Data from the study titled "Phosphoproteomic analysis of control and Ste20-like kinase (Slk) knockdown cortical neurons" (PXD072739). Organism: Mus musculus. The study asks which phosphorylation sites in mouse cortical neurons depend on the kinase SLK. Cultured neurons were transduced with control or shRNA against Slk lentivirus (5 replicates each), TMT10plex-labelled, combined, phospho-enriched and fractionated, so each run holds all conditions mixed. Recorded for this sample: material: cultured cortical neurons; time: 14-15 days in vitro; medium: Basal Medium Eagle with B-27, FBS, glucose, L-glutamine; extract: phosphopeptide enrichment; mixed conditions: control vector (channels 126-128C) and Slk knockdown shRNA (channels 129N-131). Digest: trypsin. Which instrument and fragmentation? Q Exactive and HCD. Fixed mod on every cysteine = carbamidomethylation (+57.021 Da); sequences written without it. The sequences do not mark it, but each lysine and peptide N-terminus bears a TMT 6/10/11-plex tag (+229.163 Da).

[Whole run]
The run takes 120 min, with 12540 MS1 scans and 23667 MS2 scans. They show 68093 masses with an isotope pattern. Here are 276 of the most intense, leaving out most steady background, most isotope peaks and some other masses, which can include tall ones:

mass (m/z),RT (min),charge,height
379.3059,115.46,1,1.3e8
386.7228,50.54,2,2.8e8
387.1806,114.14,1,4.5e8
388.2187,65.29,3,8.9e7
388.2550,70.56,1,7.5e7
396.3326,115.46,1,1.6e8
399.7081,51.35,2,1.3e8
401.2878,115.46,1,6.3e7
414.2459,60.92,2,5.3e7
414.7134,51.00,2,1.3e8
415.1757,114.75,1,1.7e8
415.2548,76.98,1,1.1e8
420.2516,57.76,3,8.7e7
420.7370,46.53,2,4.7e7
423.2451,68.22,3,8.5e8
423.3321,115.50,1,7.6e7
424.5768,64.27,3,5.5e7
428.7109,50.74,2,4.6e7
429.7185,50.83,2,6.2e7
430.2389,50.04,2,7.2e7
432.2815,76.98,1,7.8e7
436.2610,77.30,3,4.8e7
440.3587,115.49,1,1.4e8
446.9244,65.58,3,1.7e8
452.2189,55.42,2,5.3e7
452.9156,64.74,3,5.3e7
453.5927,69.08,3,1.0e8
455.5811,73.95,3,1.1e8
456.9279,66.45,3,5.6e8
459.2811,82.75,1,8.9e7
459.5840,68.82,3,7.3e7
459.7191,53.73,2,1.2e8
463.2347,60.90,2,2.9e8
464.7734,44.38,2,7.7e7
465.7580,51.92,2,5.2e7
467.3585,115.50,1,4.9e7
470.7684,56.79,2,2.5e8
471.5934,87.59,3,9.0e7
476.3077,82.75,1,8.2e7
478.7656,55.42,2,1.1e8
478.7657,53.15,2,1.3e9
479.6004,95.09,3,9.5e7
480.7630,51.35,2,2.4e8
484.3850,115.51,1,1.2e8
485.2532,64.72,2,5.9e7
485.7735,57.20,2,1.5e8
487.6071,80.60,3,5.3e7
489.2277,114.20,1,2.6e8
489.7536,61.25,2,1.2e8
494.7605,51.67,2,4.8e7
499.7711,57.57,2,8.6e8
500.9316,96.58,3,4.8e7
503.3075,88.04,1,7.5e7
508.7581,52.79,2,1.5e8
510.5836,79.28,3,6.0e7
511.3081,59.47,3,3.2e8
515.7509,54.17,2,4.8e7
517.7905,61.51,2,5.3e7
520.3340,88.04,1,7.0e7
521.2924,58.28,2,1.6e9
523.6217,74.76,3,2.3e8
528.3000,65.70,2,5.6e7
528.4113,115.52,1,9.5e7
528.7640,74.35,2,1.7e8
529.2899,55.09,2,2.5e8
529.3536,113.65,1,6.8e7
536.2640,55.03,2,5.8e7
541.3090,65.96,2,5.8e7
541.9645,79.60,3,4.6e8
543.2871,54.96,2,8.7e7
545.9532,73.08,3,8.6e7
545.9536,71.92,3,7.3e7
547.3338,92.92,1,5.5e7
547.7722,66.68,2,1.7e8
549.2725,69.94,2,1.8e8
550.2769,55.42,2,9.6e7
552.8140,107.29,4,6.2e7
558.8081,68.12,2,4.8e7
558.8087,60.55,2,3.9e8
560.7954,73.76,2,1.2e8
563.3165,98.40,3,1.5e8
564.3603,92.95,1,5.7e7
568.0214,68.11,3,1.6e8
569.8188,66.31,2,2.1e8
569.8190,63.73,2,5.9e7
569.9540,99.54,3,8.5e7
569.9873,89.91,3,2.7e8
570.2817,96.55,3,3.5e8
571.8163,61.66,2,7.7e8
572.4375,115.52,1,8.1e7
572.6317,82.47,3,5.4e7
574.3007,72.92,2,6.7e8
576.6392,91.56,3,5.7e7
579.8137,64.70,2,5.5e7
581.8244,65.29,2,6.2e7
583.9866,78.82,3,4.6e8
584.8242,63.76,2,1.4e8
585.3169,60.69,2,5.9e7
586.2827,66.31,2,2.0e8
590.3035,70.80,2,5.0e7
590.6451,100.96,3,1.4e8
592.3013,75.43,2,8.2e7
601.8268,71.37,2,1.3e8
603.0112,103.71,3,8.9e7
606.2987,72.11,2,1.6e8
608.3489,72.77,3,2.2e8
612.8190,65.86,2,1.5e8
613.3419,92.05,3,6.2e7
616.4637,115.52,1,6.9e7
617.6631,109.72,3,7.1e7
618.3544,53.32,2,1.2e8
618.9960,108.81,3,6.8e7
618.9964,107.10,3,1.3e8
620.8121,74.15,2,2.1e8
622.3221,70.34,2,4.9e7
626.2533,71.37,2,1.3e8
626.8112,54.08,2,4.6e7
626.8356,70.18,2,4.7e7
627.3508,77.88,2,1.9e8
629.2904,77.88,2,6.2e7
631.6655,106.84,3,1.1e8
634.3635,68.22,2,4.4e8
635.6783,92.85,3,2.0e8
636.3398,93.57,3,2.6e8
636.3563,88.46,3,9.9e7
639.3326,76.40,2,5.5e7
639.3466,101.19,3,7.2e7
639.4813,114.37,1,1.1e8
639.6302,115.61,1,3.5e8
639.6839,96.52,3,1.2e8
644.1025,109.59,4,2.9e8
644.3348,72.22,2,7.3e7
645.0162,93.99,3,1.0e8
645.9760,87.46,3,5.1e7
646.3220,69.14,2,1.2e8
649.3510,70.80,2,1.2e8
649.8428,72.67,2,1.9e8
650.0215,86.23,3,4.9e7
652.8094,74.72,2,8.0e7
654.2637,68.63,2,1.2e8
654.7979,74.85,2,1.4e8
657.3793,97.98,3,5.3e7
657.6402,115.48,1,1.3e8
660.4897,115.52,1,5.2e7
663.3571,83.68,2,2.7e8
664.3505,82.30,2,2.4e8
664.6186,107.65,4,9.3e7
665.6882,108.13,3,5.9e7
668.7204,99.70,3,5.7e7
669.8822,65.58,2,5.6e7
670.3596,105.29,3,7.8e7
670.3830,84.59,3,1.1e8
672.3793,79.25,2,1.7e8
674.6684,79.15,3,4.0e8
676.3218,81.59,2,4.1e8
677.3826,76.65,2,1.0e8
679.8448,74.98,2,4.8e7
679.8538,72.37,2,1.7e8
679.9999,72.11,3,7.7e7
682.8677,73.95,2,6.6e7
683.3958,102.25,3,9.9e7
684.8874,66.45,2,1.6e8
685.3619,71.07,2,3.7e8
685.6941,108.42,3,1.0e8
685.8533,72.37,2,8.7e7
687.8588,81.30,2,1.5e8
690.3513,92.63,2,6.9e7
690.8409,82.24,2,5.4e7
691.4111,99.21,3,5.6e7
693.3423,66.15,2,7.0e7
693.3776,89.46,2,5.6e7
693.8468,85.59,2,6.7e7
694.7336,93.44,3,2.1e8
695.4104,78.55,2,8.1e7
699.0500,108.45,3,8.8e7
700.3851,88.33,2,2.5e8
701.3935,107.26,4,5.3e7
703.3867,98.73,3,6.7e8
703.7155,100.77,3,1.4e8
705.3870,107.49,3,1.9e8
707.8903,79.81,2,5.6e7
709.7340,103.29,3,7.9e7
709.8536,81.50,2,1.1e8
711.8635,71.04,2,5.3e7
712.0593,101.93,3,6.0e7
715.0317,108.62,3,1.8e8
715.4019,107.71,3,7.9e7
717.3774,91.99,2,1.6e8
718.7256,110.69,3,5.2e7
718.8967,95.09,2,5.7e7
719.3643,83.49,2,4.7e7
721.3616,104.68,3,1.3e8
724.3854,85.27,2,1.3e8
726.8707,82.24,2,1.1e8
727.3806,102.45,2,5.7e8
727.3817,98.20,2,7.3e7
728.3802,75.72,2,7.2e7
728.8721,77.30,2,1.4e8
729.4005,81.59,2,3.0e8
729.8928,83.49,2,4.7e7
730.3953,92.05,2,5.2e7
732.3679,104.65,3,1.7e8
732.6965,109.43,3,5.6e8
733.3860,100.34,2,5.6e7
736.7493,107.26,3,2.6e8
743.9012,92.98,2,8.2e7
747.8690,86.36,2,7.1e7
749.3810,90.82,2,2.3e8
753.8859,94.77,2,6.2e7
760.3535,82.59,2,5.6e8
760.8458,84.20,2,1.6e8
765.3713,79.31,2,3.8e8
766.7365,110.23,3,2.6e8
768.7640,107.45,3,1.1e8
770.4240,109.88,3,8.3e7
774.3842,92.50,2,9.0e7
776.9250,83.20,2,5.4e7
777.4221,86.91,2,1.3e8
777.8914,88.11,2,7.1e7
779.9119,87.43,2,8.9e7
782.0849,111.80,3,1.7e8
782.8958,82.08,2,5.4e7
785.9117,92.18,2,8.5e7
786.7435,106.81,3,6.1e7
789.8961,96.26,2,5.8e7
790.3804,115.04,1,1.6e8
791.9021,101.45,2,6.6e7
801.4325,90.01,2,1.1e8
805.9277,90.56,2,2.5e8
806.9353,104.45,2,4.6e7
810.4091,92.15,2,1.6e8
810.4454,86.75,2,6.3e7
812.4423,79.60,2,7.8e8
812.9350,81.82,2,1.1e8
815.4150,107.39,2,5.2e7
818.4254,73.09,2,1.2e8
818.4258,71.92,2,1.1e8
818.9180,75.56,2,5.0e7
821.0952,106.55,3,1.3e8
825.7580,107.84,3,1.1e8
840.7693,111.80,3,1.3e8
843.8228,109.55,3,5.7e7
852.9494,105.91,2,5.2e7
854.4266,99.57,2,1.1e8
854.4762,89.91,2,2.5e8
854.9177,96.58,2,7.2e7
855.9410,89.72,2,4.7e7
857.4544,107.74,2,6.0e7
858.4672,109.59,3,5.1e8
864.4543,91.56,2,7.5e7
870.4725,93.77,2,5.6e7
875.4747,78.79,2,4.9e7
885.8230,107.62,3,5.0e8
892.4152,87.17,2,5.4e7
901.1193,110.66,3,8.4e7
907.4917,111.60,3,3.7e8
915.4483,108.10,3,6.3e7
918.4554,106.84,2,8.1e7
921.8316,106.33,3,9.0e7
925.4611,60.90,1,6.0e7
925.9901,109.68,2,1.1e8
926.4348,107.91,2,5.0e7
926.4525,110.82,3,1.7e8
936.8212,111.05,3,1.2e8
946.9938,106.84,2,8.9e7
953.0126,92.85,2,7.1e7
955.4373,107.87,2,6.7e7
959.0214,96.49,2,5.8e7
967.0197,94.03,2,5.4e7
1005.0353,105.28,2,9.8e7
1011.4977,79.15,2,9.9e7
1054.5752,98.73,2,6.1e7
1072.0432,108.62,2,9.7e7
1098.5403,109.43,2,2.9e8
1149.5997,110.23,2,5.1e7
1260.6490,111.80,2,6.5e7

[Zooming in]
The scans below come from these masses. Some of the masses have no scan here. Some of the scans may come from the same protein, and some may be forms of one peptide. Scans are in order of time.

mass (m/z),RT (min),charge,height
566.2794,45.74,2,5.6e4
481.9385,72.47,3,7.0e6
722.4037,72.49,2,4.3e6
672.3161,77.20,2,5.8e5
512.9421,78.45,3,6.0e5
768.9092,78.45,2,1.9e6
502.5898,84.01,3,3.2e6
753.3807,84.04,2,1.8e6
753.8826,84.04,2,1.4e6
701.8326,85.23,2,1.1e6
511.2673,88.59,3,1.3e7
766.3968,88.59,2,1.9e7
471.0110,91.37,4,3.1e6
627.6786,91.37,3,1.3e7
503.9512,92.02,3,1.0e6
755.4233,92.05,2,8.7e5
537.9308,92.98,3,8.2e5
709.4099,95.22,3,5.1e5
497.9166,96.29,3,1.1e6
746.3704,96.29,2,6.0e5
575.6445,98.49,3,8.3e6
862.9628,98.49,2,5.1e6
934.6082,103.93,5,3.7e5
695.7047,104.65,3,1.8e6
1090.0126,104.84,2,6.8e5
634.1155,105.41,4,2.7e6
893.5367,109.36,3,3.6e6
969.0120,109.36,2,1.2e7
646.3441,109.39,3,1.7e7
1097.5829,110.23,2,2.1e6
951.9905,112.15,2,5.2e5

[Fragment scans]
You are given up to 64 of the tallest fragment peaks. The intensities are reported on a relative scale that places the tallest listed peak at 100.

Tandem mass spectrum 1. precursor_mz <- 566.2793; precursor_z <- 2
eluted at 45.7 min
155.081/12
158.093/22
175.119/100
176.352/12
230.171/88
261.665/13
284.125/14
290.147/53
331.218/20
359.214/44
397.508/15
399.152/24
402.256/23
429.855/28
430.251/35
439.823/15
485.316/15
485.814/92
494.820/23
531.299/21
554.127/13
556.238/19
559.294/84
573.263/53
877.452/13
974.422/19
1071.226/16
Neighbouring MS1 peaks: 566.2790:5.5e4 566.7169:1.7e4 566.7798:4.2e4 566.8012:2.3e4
Best candidate: EAEPGEDR [likely, 70%]
Source protein: N-alpha-acetyltransferase 30 (Naa30, Q8CES0), if the peptide is right
Peak annotations: 175.119 (y1+) | 230.171 (whole tag) | 559.294 (b3+) | 290.147 (y2+) | 573.263 (y5+) | 359.214 (b1+) | 430.251 (b2+) | 399.152 (int PGED) | 402.256 (a2+) | 158.093 (y1-NH3+) | 531.299 (a3+) | 331.218 (a1+) | 556.238 (y5-NH3+) | 284.125 (int EPG) | 155.081 (int PG)

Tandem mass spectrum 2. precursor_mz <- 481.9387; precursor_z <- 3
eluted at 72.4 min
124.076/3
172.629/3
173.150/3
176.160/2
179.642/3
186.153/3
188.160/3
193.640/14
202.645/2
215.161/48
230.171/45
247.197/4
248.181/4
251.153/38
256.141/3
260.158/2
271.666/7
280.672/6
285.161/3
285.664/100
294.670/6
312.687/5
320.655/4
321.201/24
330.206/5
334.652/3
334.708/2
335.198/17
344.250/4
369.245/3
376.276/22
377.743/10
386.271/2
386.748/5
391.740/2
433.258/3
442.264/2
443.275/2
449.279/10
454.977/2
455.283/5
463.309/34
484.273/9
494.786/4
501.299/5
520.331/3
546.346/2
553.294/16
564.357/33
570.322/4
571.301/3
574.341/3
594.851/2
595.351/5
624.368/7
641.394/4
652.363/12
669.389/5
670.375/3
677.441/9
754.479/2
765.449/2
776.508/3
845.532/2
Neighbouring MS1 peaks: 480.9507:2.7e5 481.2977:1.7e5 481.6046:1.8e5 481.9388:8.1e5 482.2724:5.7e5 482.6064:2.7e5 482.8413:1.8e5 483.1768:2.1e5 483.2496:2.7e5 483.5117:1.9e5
Best candidate: RDS[Phospho]VLTSK [near certain, 98%]
Source protein: DnaJ homolog subfamily C member 8 (Dnajc8, Q6NZB0)
Peak annotations: 285.664 (b3-H3PO4++) | 230.171 (whole tag) | 251.153 (b2++) | 463.309 (y2+) | 564.357 (y3+) | 376.276 (y1+) | 335.198 (b4-H3PO4++) | 193.640 (b1++) | 449.279 (parent-H3PO4+++) | 677.441 (y4+) | 484.273 (b2-NH3+) | 501.299 (b2+) | 669.389 (b4-H3PO4+) | 570.322 (b3-H3PO4+) | 776.508 (y5+) | 334.652 (b3++) | 442.264 (b6-H3PO4++) | 546.346 (y3-H2O+) | 386.271 (b1+) | 845.532 (y6-H3PO4+) | 391.740 (b5-H3PO4++)

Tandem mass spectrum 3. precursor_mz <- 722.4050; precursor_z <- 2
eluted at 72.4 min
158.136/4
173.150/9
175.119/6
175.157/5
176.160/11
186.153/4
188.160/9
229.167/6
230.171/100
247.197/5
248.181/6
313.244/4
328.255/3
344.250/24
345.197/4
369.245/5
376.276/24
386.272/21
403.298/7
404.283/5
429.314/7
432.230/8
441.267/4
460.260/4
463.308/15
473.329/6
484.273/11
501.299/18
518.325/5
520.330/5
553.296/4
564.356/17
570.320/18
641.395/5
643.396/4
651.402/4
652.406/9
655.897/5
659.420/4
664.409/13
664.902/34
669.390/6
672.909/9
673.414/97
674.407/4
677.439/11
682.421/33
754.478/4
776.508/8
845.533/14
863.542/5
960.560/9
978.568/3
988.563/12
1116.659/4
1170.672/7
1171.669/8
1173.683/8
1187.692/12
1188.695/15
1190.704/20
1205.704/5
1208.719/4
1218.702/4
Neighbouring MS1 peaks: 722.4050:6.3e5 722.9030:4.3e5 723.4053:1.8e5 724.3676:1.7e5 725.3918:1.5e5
Same neutral mass as scan 2, at another charge and at about the same time. The peaks in common include that scan's b1+, b2+, y1+, y2+, y3+, y4+ and y5+.
Best candidate: RDS[Phospho]VLTSK [near certain, 99%]
Source protein: DnaJ homolog subfamily C member 8 (Dnajc8, Q6NZB0)
Peak annotations: 230.171 (whole tag) | 673.414 (parent-H3PO4++) | 376.276 (y1+) | 386.272 (b1+) | 570.320 (b3-H3PO4+) | 501.299 (b2+) | 564.356 (y3+) | 463.308 (y2+) | 845.533 (y6-H3PO4+) | 677.439 (y4+) | 484.273 (b2-NH3+) | 960.560 (y7-H3PO4+) | 776.508 (y5+) | 669.390 (b4-H3PO4+)

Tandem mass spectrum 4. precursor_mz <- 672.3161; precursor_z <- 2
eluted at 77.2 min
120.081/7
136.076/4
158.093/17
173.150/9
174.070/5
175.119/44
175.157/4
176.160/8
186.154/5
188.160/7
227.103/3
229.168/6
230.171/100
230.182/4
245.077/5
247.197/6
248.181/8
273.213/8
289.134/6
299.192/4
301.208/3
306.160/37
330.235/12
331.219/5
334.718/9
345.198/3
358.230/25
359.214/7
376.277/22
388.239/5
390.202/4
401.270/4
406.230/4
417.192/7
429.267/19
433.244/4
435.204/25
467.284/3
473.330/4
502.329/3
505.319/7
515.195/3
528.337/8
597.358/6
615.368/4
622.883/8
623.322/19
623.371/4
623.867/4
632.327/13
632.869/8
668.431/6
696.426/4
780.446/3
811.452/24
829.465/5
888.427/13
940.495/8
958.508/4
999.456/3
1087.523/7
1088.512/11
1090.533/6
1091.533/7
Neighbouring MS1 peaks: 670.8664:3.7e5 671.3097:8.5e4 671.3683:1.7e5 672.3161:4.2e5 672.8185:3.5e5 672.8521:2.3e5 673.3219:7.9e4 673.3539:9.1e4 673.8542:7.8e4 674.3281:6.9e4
Best candidate: QAVS[Phospho]VDEMR [near certain, 99%]
Source protein: Kinesin-like protein KIF3A (Kif3a, P28741)
Peak annotations: 230.171 (whole tag) | 175.119 (y1+) | 306.160 (y2+) | 358.230 (b1+) | 435.204 (y3+) | 811.452 (b6-H3PO4+) | 429.267 (b2+) | 623.322 (parent-H3PO4++) | 158.093 (y1-NH3+) | 888.427 (y8-H3PO4+) | 330.235 (a1+) | 940.495 (b7-H3PO4+) | 528.337 (b3+) | 417.192 (y3-H2O+) | 289.134 (y2-NH3+) | 597.358 (b4-H3PO4+) | 245.077 (int DE) | 696.426 (b5-H3PO4+) | 401.270 (a2+)

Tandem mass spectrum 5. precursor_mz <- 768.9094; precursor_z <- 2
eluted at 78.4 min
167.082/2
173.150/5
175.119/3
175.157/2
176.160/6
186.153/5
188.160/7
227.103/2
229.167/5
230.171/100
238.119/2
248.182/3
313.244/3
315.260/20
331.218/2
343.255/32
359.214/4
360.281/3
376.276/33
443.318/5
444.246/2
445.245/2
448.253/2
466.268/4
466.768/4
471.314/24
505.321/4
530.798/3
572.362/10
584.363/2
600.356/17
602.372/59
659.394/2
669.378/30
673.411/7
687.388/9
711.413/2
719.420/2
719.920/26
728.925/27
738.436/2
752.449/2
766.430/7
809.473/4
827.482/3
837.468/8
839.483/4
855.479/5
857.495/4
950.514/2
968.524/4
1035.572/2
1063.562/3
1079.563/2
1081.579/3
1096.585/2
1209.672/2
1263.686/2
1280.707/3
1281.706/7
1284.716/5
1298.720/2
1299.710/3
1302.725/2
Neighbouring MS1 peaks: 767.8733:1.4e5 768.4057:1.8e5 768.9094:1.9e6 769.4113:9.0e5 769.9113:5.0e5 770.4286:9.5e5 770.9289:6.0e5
Best candidate: LQES[Phospho]PAPEK [near certain, 99%]
Source protein: Nuclear mitotic apparatus protein 1 (Numa1, E9Q7G0)
Peak annotations: 230.171 (whole tag) | 602.372 (y3+) | 376.276 (y1+) | 343.255 (b1+) | 669.378 (b4-H3PO4+) | 719.920 (parent-H3PO4++) | 471.314 (b2+) | 315.260 (a1+) | 600.356 (b3+) | 572.362 (a3+) | 837.468 (b6-H3PO4+) | 673.411 (y4+) | 766.430 (b5-H3PO4+) | 443.318 (a2+) | 839.483 (y6-H3PO4+) | 968.524 (y7-H3PO4+) | 505.321 (y2+) | 1063.562 (b8-H3PO4+) | 584.363 (y3-H2O+) | 752.449 (y5-H2O+) | 1096.585 (y8-H3PO4+) | 227.103 (int PE)

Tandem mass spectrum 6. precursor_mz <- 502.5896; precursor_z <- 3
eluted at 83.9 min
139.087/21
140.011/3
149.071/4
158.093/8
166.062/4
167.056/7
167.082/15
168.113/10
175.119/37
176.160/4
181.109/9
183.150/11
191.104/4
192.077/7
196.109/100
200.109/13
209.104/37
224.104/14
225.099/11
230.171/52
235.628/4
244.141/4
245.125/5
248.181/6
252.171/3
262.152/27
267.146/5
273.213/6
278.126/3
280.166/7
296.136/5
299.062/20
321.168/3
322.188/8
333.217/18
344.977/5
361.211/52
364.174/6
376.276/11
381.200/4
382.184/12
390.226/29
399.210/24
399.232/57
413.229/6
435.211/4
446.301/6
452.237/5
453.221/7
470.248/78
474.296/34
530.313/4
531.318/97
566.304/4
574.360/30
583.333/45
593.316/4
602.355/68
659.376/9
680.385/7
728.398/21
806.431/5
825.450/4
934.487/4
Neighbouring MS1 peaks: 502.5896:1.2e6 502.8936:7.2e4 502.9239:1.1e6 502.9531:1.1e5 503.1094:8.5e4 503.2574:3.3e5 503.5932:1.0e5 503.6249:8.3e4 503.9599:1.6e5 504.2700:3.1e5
Best candidate: MLGAGS[Phospho]PLAHSR [near certain, 99%]
Source protein: Palmitoyltransferase ZDHHC14 (Zdhhc14, Q8BQQ1)
Peak annotations: 531.318 (b3+) | 470.248 (y4+) | 602.355 (b4+) | 361.211 (b1+) | 230.171 (whole tag) | 583.333 (y5+) | 209.104 (int AH) | 175.119 (y1+) | 474.296 (b2+) | 574.360 (a4+) | 262.152 (y2+) | 399.210 (y3+) | 728.398 (b6-H3PO4+) | 333.217 (a1+) | 200.109 (y3++) | 382.184 (y3-NH3+) | 225.099 (int HS) | 659.376 (b5+) | 181.109 (int AH-CO) | 158.093 (y1-NH3+) | 322.188 (int LAH) | 680.385 (y6+) | 453.221 (y4-NH3+) | 446.301 (a2+) | 806.431 (y8-H3PO4+) | 245.125 (y2-NH3+) | 452.237 (y4-H2O+) | 296.136 (int AHS) | 825.450 (b7-H3PO4+) | 381.200 (y3-H2O+) | 934.487 (y10-H3PO4+) | 235.628 (y4++) | 244.141 (y2-H2O+) | 566.304 (y5-NH3+) | 191.104 (y3-H2O++) | 278.126 (int AHS-H2O)

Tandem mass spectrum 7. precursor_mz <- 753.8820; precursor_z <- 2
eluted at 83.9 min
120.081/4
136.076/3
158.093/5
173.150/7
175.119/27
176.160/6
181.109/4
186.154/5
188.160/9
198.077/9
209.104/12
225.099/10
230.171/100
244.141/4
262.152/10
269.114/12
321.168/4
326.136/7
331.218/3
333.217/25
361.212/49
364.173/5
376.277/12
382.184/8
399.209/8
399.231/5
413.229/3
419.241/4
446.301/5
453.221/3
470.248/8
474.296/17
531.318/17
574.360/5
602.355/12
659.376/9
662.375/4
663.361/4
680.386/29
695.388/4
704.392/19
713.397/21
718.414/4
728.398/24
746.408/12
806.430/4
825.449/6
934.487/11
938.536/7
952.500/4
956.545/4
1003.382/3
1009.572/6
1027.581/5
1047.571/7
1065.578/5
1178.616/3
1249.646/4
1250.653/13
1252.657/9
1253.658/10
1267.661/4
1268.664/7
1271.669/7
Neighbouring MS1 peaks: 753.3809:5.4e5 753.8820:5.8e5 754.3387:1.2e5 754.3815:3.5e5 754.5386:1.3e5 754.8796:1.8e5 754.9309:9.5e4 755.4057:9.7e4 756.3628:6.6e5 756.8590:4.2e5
Best candidate: MLGAGS[Phospho]PLAHSR via the M+1 peak [near certain, 99%]
Source protein: Palmitoyltransferase ZDHHC14 (Zdhhc14, Q8BQQ1)
Peak annotations: 230.171 (whole tag) | 361.212 (b1+) | 680.386 (y6+) | 175.119 (y1+) | 333.217 (a1+) | 728.398 (b6-H3PO4+) | 704.392 (parent-H3PO4++) | 474.296 (b2+) | 531.318 (b3+) | 602.355 (b4+) | 209.104 (int AH) | 934.487 (y10-H3PO4+) | 262.152 (y2+) | 225.099 (int HS) | 659.376 (b5+) | 382.184 (y3-NH3+) | 399.209 (y3+) | 470.248 (y4+) | 1047.571 (y11-H3PO4+) | 938.536 (b8-H3PO4+) | 1009.572 (b9-H3PO4+) | 825.449 (b7-H3PO4+) | 446.301 (a2+) | 574.360 (a4+) | 158.093 (y1-NH3+) | 181.109 (int AH-CO) | 663.361 (y6-NH3+) | 419.241 (int PLAH) | 662.375 (y6-H2O+) | 806.430 (y8-H3PO4+) | 244.141 (y2-H2O+) | 453.221 (y4-NH3+)

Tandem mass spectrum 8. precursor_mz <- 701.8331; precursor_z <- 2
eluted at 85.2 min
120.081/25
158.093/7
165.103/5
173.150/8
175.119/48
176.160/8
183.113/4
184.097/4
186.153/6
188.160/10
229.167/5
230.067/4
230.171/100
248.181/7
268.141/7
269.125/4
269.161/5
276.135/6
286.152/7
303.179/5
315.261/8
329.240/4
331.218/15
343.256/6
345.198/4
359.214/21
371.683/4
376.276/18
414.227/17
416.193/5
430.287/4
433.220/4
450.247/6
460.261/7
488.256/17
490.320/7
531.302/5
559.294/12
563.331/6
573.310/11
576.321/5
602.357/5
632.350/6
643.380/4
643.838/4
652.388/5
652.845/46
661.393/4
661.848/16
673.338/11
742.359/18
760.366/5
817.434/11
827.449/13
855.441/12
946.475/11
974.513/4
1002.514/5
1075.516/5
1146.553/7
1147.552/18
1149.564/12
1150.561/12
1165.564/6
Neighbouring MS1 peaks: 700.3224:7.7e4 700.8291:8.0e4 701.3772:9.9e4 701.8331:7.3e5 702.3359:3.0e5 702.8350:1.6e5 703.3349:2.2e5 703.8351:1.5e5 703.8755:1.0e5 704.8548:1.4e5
Best candidate: EEANS[Phospho]LFQR [near certain, 99%]
Source protein: Ribosomal protein S6 kinase delta-1 (Rps6kc1, Q8BLK9)
Peak annotations: 230.171 (whole tag) | 175.119 (y1+) | 652.845 (parent-H3PO4++) | 120.081 (imm. F) | 359.214 (b1+) | 742.359 (b5-H3PO4+) | 488.256 (b2+) | 331.218 (a1+) | 559.294 (b3+) | 855.441 (b6-H3PO4+) | 673.338 (b4+) | 946.475 (y8-H3PO4+) | 817.434 (y7-H3PO4+) | 286.152 (y2-NH3+) | 460.261 (a2+) | 158.093 (y1-NH3+) | 276.135 (int FQ) | 632.350 (y5-H3PO4+) | 563.331 (y4+) | 450.247 (y3+) | 303.179 (y2+) | 1002.514 (b7-H3PO4+) | 531.302 (a3+) | 433.220 (y3-NH3+)

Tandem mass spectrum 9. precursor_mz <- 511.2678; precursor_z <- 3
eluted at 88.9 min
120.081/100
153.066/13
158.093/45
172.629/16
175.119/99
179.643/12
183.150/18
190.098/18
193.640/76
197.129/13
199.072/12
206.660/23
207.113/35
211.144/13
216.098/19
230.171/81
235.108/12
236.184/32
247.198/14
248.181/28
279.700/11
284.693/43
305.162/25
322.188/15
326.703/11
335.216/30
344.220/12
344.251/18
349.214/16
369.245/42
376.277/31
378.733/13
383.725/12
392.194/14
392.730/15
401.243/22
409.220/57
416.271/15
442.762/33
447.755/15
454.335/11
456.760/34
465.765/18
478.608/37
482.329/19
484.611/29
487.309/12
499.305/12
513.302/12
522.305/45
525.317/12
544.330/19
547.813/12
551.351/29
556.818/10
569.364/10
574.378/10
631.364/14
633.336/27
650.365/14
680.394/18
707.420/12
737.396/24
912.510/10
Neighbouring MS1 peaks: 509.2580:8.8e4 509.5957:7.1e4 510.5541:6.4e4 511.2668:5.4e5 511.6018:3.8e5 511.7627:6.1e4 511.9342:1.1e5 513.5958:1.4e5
Best candidate: RLS[Phospho]ESQLSFR [near certain, 99%]
Source protein: RNA-binding protein 14 (Rbm14, Q8C2Q3)
Peak annotations: 120.081 (imm. F) | 175.119 (y1+) | 230.171 (whole tag) | 193.640 (b1++) | 409.220 (y3+) | 522.305 (y4+) | 158.093 (y1-NH3+) | 284.693 (b3-H3PO4++) | 478.608 (parent-H3PO4+++) | 207.113 (int SF-CO) | 456.760 (b6-H3PO4++) | 633.336 (y5-NH3+) | 305.162 (y2-NH3+) | 737.396 (y6+) | 482.329 (b2-NH3+) | 216.098 (int SQ) | 349.214 (b4-H3PO4++) | 322.188 (y2+) | 392.730 (b5-H3PO4++) | 392.194 (y3-NH3+) | 650.365 (y5+) | 235.108 (int SF) | 513.302 (b7-H3PO4++) | 556.818 (b8-H3PO4++) | 912.510 (b6-H3PO4+)

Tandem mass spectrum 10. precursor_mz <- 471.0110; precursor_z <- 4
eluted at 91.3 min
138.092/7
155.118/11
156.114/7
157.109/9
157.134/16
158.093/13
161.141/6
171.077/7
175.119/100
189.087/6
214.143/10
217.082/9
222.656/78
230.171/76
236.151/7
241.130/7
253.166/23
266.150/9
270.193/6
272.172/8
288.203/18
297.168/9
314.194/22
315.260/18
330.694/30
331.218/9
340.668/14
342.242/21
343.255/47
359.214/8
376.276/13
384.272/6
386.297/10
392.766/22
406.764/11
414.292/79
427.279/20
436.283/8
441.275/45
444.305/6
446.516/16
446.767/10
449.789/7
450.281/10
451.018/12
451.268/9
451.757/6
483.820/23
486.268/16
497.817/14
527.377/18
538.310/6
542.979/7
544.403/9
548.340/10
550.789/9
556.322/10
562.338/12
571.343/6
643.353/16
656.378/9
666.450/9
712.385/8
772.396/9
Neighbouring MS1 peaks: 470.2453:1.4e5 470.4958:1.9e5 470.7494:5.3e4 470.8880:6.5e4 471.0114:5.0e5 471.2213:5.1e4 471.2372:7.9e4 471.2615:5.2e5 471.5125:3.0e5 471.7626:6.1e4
Best candidate: LAIRES[Phospho]IESEIRR [near certain, 99%]
Source protein: Transitional endoplasmic reticulum ATPase (Vcp, Q01853)
Peak annotations: 175.119 (y1+) | 414.292 (b2+) | 222.656 (y3++) | 230.171 (whole tag) | 343.255 (b1+) | 441.275 (b6-H3PO4++) | 330.694 (y5++) | 314.194 (y2-NH3+) | 342.242 (b4++) | 427.279 (y3-NH3+) | 527.377 (b3+) | 315.260 (a1+) | 643.353 (y5-NH3+) | 446.516 (parent-H3PO4++++) | 486.268 (y8-H3PO4++) | 497.817 (b7-H3PO4++) | 158.093 (y1-NH3+) | 562.338 (b8-H3PO4++) | 406.764 (b5++) | 446.767 (parent-H3PO4++++ isotope) | 556.322 (y4-NH3+) | 386.297 (a2+) | 214.143 (y3-NH3++) | 157.109 (y1-H2O+) | 666.450 (b4-NH3+) | 217.082 (int ES) | 772.396 (y6-NH3+) | 331.218 (y2+) | 550.789 (y9-H3PO4++) | 189.087 (int ES-CO) | 451.757 (y7++) | 270.193 (int IR) | 444.305 (y3+)

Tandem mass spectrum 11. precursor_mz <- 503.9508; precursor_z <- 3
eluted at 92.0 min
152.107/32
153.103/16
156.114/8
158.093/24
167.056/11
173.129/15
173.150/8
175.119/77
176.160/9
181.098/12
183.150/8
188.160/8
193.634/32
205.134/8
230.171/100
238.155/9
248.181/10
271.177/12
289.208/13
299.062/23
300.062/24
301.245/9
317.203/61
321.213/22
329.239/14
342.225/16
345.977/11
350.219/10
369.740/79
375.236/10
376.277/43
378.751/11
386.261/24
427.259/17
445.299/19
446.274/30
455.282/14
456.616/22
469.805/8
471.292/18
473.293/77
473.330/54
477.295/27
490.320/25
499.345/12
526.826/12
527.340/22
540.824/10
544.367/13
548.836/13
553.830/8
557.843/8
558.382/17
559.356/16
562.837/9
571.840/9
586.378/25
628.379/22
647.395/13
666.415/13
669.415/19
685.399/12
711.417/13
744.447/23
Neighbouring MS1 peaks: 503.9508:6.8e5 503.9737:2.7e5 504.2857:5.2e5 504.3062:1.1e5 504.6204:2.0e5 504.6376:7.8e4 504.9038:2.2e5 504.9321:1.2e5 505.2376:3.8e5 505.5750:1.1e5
Best candidate: SPLRTS[Phospho]LASLR [very likely, 90%] / SPLRT[Phospho]SLASLR [long shot, 5%]
The peaks do not settle the modification site.
Source protein: Junctophilin-1 (Jph1, Q9ET80)
Peak annotations (best match): 230.171 (whole tag) | 175.119 (y1+) | 317.203 (b1+) | 446.274 (y4+) | 158.093 (y1-NH3+) | 386.261 (a2+) | 628.379 (y6-H3PO4+) | 527.340 (b3+) | 471.292 (parent-H3PO4+++) | 427.259 (b6-H3PO4++) | 559.356 (y5+) | 342.225 (b4++) | 289.208 (a1+) | 666.415 (b4-NH3+) | 271.177 (y2-NH3+) | 499.345 (a3+) | 375.236 (y3+) | 562.837 (b9-H3PO4++)

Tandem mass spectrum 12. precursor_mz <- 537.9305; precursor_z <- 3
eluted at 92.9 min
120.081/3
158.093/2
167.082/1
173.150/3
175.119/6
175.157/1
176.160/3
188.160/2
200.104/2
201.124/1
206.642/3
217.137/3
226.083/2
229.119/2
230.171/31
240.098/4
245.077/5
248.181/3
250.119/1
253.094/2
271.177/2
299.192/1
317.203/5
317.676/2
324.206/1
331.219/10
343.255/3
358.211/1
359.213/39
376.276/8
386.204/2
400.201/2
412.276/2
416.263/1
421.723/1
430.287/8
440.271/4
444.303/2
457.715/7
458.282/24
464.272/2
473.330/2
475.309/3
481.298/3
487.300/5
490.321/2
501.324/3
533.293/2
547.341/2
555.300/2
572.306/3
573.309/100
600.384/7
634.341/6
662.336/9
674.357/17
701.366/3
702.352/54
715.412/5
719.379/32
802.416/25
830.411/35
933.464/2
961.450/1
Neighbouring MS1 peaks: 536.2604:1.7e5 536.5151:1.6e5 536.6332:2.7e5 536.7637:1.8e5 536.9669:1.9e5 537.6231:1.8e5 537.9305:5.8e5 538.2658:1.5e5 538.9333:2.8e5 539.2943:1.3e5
Best candidate: SFS[Phospho]EHDLAQLR [very likely, 90%]
Source protein: Protein spire homolog 2 (Spire2, Q8K1S6)
Peak annotations: 230.171 (whole tag) | 662.336 (b4-H3PO4+) | 600.384 (y5+) | 457.715 (b6-H3PO4++) | 175.119 (y1+) | 715.412 (y6+) | 487.300 (y4+) | 317.203 (b1+) | 120.081 (imm. F) | 158.093 (y1-NH3+) | 533.293 (b3-H3PO4+) | 271.177 (y2-NH3+) | 400.201 (b5-H3PO4++) | 464.272 (b2+) | 358.211 (y6++) | 416.263 (y3+)

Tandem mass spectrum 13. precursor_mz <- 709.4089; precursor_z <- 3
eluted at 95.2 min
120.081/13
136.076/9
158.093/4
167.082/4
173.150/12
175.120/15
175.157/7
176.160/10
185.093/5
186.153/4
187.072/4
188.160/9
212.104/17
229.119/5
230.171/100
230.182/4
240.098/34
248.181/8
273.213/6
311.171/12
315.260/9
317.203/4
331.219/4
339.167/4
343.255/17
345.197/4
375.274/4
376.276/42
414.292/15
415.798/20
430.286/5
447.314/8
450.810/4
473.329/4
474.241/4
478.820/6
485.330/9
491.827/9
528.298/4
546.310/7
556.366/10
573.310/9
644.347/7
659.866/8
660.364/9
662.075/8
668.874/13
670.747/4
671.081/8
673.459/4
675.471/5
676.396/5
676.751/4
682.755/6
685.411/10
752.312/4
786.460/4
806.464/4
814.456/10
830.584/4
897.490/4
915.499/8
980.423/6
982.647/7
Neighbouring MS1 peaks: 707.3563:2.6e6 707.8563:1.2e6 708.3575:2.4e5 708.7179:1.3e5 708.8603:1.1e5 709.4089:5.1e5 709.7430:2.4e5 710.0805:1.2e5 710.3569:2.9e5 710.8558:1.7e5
Best candidate: LAAAEETITS[Phospho]PKK [likely, 75%] / LAAAEETIT[Phospho]SPKK [long shot, 25%]
The peaks do not settle the modification site.
Source protein: Protein PAXX (Paxx, Q8K0Y7)
Peak annotations (best match): 230.171 (whole tag) | 376.276 (y1+) | 415.798 (y3++) | 343.255 (b1+) | 414.292 (b2+) | 556.366 (b4+) | 685.411 (b5+) | 814.456 (b6+) | 315.260 (a1+) | 485.330 (b3+) | 915.499 (b7+) | 676.751 (parent-H3PO4+++) | 897.490 (b7-H2O+) | 830.584 (y3+) | 786.460 (a6+)

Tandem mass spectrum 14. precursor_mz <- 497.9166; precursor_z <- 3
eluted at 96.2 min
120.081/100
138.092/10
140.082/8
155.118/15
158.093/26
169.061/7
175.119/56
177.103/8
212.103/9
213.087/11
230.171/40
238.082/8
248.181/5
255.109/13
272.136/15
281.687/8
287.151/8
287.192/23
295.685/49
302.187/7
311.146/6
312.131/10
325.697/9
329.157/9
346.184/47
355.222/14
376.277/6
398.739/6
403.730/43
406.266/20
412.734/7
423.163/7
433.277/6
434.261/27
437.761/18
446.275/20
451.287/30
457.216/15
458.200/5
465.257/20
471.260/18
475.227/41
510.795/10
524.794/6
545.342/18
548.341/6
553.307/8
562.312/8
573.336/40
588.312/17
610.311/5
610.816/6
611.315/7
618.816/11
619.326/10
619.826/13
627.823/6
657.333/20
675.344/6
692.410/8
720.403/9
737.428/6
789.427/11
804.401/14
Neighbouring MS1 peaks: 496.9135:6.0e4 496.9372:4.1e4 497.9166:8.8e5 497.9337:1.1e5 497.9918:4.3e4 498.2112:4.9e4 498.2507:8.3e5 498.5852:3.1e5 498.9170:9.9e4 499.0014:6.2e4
Best candidate: GFRFS[Phospho]IEGNR [near certain, 99%]
Source protein: Sodium channel protein type 1 subunit alpha (Scn1a, A2APX8)
Peak annotations: 120.081 (imm. F) | 175.119 (y1+) | 295.685 (b3++) | 346.184 (y3+) | 403.730 (b5-H3PO4++) | 475.227 (y4+) | 230.171 (whole tag) | 573.336 (b3-NH3+) | 434.261 (b2+) | 158.093 (y1-NH3+) | 287.192 (b1+) | 465.257 (parent-H3PO4+++) | 406.266 (a2+) | 657.333 (y6-H3PO4+) | 588.312 (y5+) | 272.136 (y2-NH3+) | 457.216 (y4-H2O+) | 804.401 (y7-H3PO4+) | 720.403 (b4-NH3+) | 329.157 (y3-NH3+) | 553.307 (b8-H3PO4++) | 524.794 (b7-H3PO4++) | 737.428 (b4+) | 458.200 (y4-NH3+)

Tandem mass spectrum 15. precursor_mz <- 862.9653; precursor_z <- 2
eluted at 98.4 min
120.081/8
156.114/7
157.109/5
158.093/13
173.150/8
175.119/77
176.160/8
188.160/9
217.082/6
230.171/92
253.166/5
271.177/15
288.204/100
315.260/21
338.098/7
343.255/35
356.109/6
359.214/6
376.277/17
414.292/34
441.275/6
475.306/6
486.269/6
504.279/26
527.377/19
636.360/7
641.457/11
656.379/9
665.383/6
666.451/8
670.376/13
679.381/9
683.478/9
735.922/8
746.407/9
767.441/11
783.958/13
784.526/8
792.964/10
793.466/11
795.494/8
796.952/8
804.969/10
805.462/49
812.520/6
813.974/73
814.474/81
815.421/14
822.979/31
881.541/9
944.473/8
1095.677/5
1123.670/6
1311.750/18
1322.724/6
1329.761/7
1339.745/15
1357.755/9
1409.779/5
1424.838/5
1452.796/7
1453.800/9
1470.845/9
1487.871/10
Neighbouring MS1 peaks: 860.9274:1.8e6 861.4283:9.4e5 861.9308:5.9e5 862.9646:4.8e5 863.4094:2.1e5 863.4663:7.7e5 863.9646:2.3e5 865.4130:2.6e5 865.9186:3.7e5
Against scan 10, this peptide measures about 156.10 Da lighter. Recurring here: that scan's b1+, b2+, b3+ and y1+. Shifted by that mass: that scan's y3+ to 288.204 (y2+ here).
Best candidate: LAIRES[Phospho]IESEIR [near certain, 99%]
Source protein: Transitional endoplasmic reticulum ATPase (Vcp, Q01853)
Peak annotations: 288.204 (y2+) | 230.171 (whole tag) | 814.474 (parent-H3PO4++ isotope) | 175.119 (y1+) | 813.974 (parent-H3PO4++) | 343.255 (b1+) | 414.292 (b2+) | 504.279 (y4+) | 315.260 (a1+) | 527.377 (b3+) | 1339.745 (b10-H3PO4+) | 271.177 (y2-NH3+) | 815.421 (y7-H3PO4+) | 670.376 (b10-H3PO4++) | 158.093 (y1-NH3+) | 746.407 (y6+) | 683.478 (b4+) | 881.541 (b6-H3PO4+) | 666.451 (b4-NH3+) | 784.526 (a5+) | 795.494 (b5-NH3+) | 944.473 (y8-H3PO4+) | 1123.670 (b8-H3PO4+) | 217.082 (int ES) | 441.275 (b6-H3PO4++) | 812.520 (b5+) | 486.269 (y4-H2O+) | 157.109 (y1-H2O+)

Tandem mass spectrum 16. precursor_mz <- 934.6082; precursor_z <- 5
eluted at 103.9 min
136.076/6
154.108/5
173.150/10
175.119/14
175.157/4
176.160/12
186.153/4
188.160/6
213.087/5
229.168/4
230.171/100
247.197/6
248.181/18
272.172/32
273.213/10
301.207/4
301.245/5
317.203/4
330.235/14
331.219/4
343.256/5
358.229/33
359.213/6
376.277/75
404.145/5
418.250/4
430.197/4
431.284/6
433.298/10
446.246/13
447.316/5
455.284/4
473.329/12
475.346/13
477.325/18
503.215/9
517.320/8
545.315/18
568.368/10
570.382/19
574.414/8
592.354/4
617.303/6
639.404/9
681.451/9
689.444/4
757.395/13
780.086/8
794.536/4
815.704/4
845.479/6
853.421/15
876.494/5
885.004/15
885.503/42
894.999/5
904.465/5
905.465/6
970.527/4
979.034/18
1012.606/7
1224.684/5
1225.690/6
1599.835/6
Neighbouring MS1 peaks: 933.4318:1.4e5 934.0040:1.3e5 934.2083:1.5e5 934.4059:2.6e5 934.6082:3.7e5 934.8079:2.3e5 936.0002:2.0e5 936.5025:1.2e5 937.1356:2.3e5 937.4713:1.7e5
Best candidate: no reliable match

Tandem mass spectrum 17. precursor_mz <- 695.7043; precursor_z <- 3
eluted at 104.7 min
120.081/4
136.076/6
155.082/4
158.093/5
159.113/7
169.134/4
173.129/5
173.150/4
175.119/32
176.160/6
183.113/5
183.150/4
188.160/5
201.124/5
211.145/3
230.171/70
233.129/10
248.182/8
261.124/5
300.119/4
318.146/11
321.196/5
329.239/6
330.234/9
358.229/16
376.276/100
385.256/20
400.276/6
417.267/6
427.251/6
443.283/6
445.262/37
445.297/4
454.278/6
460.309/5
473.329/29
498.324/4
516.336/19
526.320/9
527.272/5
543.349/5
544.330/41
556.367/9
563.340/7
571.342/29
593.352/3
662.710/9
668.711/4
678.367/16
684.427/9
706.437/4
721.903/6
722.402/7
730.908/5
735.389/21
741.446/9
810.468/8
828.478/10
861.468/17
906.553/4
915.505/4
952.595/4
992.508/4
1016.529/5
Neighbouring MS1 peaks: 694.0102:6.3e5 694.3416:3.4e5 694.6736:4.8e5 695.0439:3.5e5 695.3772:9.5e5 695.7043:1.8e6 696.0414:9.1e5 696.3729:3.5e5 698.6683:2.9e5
Best candidate: QSVPYGMATVIRS[Phospho]PLR via the M+1 peak [very likely, 90%]
Source protein: Junctophilin-1 (Jph1, Q9ET80)
Peak annotations: 230.171 (whole tag) | 544.330 (b3+) | 445.262 (b2+) | 175.119 (y1+) | 385.256 (y3+) | 516.336 (a3+) | 861.468 (b6+) | 358.229 (b1+) | 318.146 (int PYG) | 662.710 (parent-H3PO4+++) | 526.320 (b3-H2O+) | 330.234 (a1+) | 722.402 (y13-H3PO4++ isotope) | 721.903 (y13-H3PO4++) | 427.251 (b2-H2O+) | 454.278 (y4-H3PO4+) | 136.076 (imm. Y) | 417.267 (a2+) | 158.093 (y1-NH3+) | 992.508 (b7+)

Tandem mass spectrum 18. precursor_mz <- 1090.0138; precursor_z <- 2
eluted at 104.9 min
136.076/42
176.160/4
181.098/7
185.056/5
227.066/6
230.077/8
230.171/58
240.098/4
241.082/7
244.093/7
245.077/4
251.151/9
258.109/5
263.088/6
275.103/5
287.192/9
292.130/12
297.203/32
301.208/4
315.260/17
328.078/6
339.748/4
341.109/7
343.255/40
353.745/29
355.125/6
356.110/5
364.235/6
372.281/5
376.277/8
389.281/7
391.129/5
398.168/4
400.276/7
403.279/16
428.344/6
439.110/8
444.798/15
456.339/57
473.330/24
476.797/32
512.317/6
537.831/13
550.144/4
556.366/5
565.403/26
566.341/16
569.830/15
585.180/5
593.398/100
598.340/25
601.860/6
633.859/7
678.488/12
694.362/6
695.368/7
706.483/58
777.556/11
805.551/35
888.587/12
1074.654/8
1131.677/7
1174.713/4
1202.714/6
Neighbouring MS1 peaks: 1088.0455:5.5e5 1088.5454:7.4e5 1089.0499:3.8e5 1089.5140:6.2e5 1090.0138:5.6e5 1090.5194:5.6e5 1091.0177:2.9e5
Best candidate: ILHLVM[Oxidation]ADGAYQEDNDE via the M+1 peak [likely, 65%] / ILHLVM[Oxidation]ADGAYQEDN[Deamidated]DE [long shot, 25%] / ILHLVM[Oxidation]ADGAYQ[Deamidated]EDNDE [long shot, 10%]
A deamidated peptide is hard to tell from a heavier isotope of the unmodified one.
Source protein: Serine/threonine-protein kinase Nek1 (Nek1, P51954)
Peak annotations (best match): 593.398 (b3+) | 230.171 (whole tag) | 706.483 (b4+) | 456.339 (b2+) | 136.076 (imm. Y) | 343.255 (b1+) | 805.551 (b5+) | 565.403 (a3+) | 598.340 (b9++) | 315.260 (a1+) | 569.830 (b8++) | 292.130 (int YQ) | 888.587 (b6-CH4SO+) | 678.488 (a4+) | 777.556 (a5+) | 251.151 (int LH) | 230.077 (int DN) | 1074.654 (b8-CH4SO+) | 244.093 (int ADG) | 1131.677 (b9-CH4SO+) | 633.859 (b10++) | 263.088 (y2+) | 364.235 (int LHL) | 1202.714 (b10-CH4SO+) | 428.344 (a2+) | 391.129 (int M[Oxidation]ADG) | 258.109 (int QE) | 240.098 (int QE-H2O) | 245.077 (y2-H2O+)

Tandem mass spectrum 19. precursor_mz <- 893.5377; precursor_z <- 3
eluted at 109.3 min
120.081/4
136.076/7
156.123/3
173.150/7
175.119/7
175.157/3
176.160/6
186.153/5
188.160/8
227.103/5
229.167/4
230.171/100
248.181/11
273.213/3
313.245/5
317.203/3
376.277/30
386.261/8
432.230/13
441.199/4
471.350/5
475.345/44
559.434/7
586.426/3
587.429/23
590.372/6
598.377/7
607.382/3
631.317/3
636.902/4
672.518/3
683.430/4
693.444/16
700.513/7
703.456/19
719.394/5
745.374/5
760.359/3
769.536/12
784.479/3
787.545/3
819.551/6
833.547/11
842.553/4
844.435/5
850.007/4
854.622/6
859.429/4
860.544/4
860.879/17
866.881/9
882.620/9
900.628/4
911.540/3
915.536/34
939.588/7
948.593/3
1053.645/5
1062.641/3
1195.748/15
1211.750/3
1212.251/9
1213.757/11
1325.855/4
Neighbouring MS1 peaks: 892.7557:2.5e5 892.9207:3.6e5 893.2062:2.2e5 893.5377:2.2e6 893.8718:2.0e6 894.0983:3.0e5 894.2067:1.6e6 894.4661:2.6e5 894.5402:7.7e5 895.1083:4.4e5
Best candidate: KLSLPT[Phospho]DLKPDLDVK [toss-up, 60%] / KLS[Phospho]LPTDLKPDLDVK [long shot, 35%]
The peaks do not settle the modification site.
Source protein: Syntaxin-binding protein 5 (Stxbp5, Q8K400)
Peak annotations (best match): 230.171 (whole tag) | 475.345 (y2+) | 915.536 (y6+) | 376.277 (y1+) | 587.429 (b1+) | 703.456 (y4+) | 860.879 (parent-H3PO4+++) | 693.444 (y8++) | 1195.748 (b7-H3PO4+) | 769.536 (b3-H2O+) | 833.547 (b9-H3PO4++) | 882.620 (b4-H2O+) | 700.513 (b2+) | 598.377 (b7-H3PO4++) | 939.588 (b11-H3PO4++) | 559.434 (a1+) | 590.372 (y3+) | 471.350 (int LK) | 1053.645 (b13-H3PO4++) | 636.902 (y7++) | 900.628 (b4+) | 683.430 (int DLKP) | 441.199 (int PDLD) | 787.545 (b3+) | 672.518 (a2+)

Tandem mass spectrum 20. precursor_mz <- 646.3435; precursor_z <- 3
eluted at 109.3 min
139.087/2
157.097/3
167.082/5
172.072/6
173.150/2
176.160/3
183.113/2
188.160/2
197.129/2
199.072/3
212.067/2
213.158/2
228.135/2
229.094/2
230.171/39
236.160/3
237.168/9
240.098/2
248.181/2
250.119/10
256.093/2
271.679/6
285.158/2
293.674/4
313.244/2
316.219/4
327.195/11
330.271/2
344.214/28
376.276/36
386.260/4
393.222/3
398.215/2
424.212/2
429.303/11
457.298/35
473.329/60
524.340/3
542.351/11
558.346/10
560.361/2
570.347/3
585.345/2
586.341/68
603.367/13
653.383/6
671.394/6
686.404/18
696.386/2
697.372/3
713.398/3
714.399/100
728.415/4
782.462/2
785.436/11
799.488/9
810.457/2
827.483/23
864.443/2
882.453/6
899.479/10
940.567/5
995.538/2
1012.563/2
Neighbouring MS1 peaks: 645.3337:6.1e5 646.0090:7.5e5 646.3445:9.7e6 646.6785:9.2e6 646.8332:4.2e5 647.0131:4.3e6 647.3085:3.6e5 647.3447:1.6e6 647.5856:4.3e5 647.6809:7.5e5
Best candidate: NLEQILNGGES[Phospho]PK [near certain, 99%]
Source protein: Striatin-3 (Strn3, Q9ERG2)
Peak annotations: 714.399 (b4+) | 586.341 (b3+) | 473.329 (y2+) | 230.171 (whole tag) | 376.276 (y1+) | 457.298 (b2+) | 344.214 (b1+) | 827.483 (b5+) | 686.404 (a4+) | 542.351 (y3-H3PO4+) | 429.303 (a2+) | 785.436 (y6-H3PO4+) | 899.479 (y7-H3PO4+) | 558.346 (a3+) | 237.168 (y2++) | 799.488 (a5+) | 172.072 (int NG) | 671.394 (y4-H3PO4+) | 271.679 (y3-H3PO4++) | 940.567 (b6+) | 316.219 (a1+) | 728.415 (y5-H3PO4+) | 697.372 (b4-NH3+) | 393.222 (y6-H3PO4++) | 810.457 (b5-NH3+) | 228.135 (int LN) | 696.386 (b4-H2O+) | 1012.563 (y8-H3PO4+) | 285.158 (int LNG) | 229.094 (int NGG)

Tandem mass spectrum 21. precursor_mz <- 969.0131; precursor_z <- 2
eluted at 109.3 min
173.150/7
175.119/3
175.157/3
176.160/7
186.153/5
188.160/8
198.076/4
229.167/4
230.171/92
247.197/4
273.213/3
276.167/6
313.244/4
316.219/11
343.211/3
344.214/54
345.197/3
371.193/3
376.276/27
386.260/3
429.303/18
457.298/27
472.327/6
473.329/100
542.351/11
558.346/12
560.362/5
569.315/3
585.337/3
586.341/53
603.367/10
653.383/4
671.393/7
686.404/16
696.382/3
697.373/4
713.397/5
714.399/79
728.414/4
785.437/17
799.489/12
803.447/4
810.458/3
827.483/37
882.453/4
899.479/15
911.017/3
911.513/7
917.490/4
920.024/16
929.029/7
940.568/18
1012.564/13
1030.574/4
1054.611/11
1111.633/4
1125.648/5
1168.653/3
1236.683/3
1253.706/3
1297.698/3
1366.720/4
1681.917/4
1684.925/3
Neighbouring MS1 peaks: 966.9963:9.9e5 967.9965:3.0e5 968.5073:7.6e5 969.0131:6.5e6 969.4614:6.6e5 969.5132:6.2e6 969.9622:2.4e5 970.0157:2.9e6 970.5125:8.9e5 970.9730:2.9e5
Same neutral mass as scan 20, in a different charge state and at about the same time. Shared peaks include that scan's b1+, b2+, b3+, b4+, b5+, b6+, y1+ and y2+.
Best candidate: NLEQILNGGES[Phospho]PK [near certain, 99%]
Source protein: Striatin-3 (Strn3, Q9ERG2)
Peak annotations: 473.329 (y2+) | 230.171 (whole tag) | 714.399 (b4+) | 344.214 (b1+) | 586.341 (b3+) | 827.483 (b5+) | 457.298 (b2+) | 376.276 (y1+) | 429.303 (a2+) | 940.568 (b6+) | 785.437 (y6-H3PO4+) | 920.024 (parent-H3PO4++) | 686.404 (a4+) | 899.479 (y7-H3PO4+) | 1012.564 (y8-H3PO4+) | 799.489 (a5+) | 558.346 (a3+) | 316.219 (a1+) | 542.351 (y3-H3PO4+) | 1054.611 (b7+) | 671.393 (y4-H3PO4+) | 1125.648 (y9-H3PO4+) | 697.373 (b4-NH3+) | 728.414 (y5-H3PO4+) | 1366.720 (b11-H3PO4+) | 1111.633 (b8+) | 1253.706 (y10-H3PO4+) | 371.193 (int LEQ) | 1297.698 (b10+) | 810.458 (b5-NH3+) | 1168.653 (b9+) | 569.315 (b3-NH3+) | 696.382 (b4-H2O+)

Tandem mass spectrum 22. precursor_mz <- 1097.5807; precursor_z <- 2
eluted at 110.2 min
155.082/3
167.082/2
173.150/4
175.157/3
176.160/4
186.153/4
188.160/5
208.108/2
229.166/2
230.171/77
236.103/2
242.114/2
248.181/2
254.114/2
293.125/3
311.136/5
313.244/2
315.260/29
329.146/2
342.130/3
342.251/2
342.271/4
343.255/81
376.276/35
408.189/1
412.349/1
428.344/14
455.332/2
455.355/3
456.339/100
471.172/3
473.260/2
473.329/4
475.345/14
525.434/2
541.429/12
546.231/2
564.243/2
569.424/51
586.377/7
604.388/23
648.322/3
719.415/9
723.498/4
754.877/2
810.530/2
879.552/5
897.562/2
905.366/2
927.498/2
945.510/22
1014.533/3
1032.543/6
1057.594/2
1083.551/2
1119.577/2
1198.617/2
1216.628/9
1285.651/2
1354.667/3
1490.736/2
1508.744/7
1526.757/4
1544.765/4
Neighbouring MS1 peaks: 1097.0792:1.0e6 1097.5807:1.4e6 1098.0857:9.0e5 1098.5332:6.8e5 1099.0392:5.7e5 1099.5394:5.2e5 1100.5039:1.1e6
Best candidate: LLLPGSS[Phospho]PSSPEDEVK via the M+1 peak [near certain, 98%]
Source protein: Protein furry homolog (Fry, E9Q8I9)
Peak annotations: 456.339 (b2+) | 343.255 (b1+) | 230.171 (whole tag) | 569.424 (b3+) | 376.276 (y1+) | 315.260 (a1+) | 604.388 (y3+) | 945.510 (y6+) | 475.345 (y2+) | 428.344 (a2+) | 541.429 (a3+) | 1216.628 (y9+) | 719.415 (y4+) | 586.377 (y3-H2O+) | 1032.543 (y7+) | 879.552 (b7-H3PO4+) | 1526.757 (y13-H3PO4+) | 723.498 (b5+) | 1014.533 (y7-H2O+) | 342.130 (int PED) | 471.172 (int PEDE) | 155.082 (int PG) | 810.530 (b6+) | 1198.617 (y9-H2O+) | 1285.651 (y10-H3PO4+) | 1119.577 (y8+) | 242.114 (int PGS) | 927.498 (y6-H2O+)

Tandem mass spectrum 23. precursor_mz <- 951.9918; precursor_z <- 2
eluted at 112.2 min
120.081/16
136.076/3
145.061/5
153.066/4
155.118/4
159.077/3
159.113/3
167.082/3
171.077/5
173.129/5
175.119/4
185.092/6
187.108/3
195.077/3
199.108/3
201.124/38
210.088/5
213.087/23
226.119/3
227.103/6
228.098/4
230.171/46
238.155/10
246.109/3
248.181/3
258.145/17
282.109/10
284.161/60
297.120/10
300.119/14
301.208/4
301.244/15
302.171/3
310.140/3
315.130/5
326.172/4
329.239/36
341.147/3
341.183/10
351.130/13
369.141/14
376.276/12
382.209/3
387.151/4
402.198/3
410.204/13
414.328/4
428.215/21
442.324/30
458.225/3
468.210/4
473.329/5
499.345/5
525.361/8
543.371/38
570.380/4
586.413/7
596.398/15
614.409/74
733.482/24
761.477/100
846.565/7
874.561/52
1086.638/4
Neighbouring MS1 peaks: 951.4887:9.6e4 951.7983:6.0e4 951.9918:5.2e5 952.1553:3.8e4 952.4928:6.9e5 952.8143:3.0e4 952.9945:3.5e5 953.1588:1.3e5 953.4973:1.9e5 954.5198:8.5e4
Best candidate: VLTAFLPDSSVSGTS[Phospho]L [likely, 65%] / VLTAFLPDSS[Phospho]VSGTSL [long shot, 10%] / VLTAFLPDSSVS[Phospho]GTSL [long shot, 10%] / VLTAFLPDS[Phospho]SVSGTSL [long shot, 5%]
The peaks do not settle the modification site.
Source protein: Protein furry homolog (Fry, E9Q8I9)
Peak annotations (best match): 761.477 (b5+) | 614.409 (b4+) | 874.561 (b6+) | 230.171 (whole tag) | 543.371 (b3+) | 201.124 (y2-H3PO4+) | 329.239 (b1+) | 442.324 (b2+) | 733.482 (a5+) | 213.087 (int PD) | 120.081 (imm. F) | 301.244 (a1+) | 596.398 (b4-H2O+) | 300.119 (int PDS) | 282.109 (int PDS-H2O) | 525.361 (b3-H2O+) | 846.565 (a6+) | 586.413 (a4+) | 185.092 (int PD-CO) | 145.061 (int SG) | 228.098 (int SGT-H2O) | 1086.638 (b8+) | 414.328 (a2+) | 387.151 (int PDSS) | 326.172 (int LPD) | 159.113 (int SV-CO) | 302.171 (y3-H3PO4+) | 159.077 (int GT) | 187.108 (int SV) | 246.109 (int SGT)

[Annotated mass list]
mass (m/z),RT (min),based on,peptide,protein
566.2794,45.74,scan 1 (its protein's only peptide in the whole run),EAEPGEDR (uncertain),"Naa30, if the peptide is right (rests on one peptide)"
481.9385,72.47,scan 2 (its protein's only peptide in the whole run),RDS[Phospho]VLTSK,Dnajc8 (rests on one peptide)
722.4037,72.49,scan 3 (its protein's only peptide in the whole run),RDS[Phospho]VLTSK,Dnajc8 (rests on one peptide)
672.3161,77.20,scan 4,QAVS[Phospho]VDEMR,Kif3a
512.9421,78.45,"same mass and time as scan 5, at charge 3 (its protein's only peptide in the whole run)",LQES[Phospho]PAPEK,Numa1 (rests on one peptide)
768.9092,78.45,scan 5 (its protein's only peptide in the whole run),LQES[Phospho]PAPEK,Numa1 (rests on one peptide)
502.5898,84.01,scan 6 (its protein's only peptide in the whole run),MLGAGS[Phospho]PLAHSR,Zdhhc14 (rests on one peptide)
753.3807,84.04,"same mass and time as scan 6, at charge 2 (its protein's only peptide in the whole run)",MLGAGS[Phospho]PLAHSR,Zdhhc14 (rests on one peptide)
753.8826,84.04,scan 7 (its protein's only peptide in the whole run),MLGAGS[Phospho]PLAHSR via the M+1 peak,Zdhhc14 (rests on one peptide)
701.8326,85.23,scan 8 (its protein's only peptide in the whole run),EEANS[Phospho]LFQR,Rps6kc1 (rests on one peptide)
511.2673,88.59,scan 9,RLS[Phospho]ESQLSFR,Rbm14
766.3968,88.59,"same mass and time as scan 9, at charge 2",RLS[Phospho]ESQLSFR,Rbm14
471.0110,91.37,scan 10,LAIRES[Phospho]IESEIRR,Vcp
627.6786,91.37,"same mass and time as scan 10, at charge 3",LAIRES[Phospho]IESEIRR,Vcp
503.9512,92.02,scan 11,SPLRTS[Phospho]LASLR (site uncertain),Jph1
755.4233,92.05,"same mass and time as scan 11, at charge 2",SPLRTS[Phospho]LASLR (site uncertain),Jph1
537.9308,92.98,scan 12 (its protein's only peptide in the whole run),SFS[Phospho]EHDLAQLR,Spire2 (rests on one peptide)
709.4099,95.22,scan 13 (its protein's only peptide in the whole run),LAAAEETITS[Phospho]PKK (site uncertain),Paxx (rests on one peptide)
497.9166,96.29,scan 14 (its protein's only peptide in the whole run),GFRFS[Phospho]IEGNR,Scn1a (rests on one peptide)
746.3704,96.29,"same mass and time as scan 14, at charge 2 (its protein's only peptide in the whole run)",GFRFS[Phospho]IEGNR,Scn1a (rests on one peptide)
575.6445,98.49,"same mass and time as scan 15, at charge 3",LAIRES[Phospho]IESEIR,Vcp
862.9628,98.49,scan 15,LAIRES[Phospho]IESEIR,Vcp
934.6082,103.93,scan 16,unassigned,-
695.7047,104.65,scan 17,QSVPYGMATVIRS[Phospho]PLR via the M+1 peak,Jph1
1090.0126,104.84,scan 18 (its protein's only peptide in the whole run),ILHLVM[Oxidation]ADGAYQEDNDE via the M+1 peak (uncertain),Nek1 (rests on one peptide)
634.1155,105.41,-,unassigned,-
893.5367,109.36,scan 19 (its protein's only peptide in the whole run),KLSLPT[Phospho]DLKPDLDVK (site uncertain),Stxbp5 (rests on one peptide)
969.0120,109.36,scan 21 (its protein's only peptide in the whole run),NLEQILNGGES[Phospho]PK,Strn3 (rests on one peptide)
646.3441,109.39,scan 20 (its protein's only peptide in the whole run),NLEQILNGGES[Phospho]PK,Strn3 (rests on one peptide)
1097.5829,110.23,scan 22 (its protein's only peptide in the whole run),LLLPGSS[Phospho]PSSPEDEVK via the M+1 peak,Fry (rests on one peptide)
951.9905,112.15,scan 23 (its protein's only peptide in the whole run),VLTAFLPDSSVSGTS[Phospho]L (site uncertain),Fry (rests on one peptide)

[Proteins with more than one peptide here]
- Scans 10 and 15: 2 peptides of Transitional endoplasmic reticulum ATPase (Vcp, Q01853). These scans cover residues 697-709 of its 806 residues.
- Scans 11 and 17: 2 peptides of Junctophilin-1 (Jph1, Q9ET80). These scans cover residues 145-167 of its 660 residues.
- Scans 22 and 23: 2 peptides of Protein furry homolog (Fry, E9Q8I9). These scans cover residues 1374-1389 and 3005-3020 of its 3020 residues.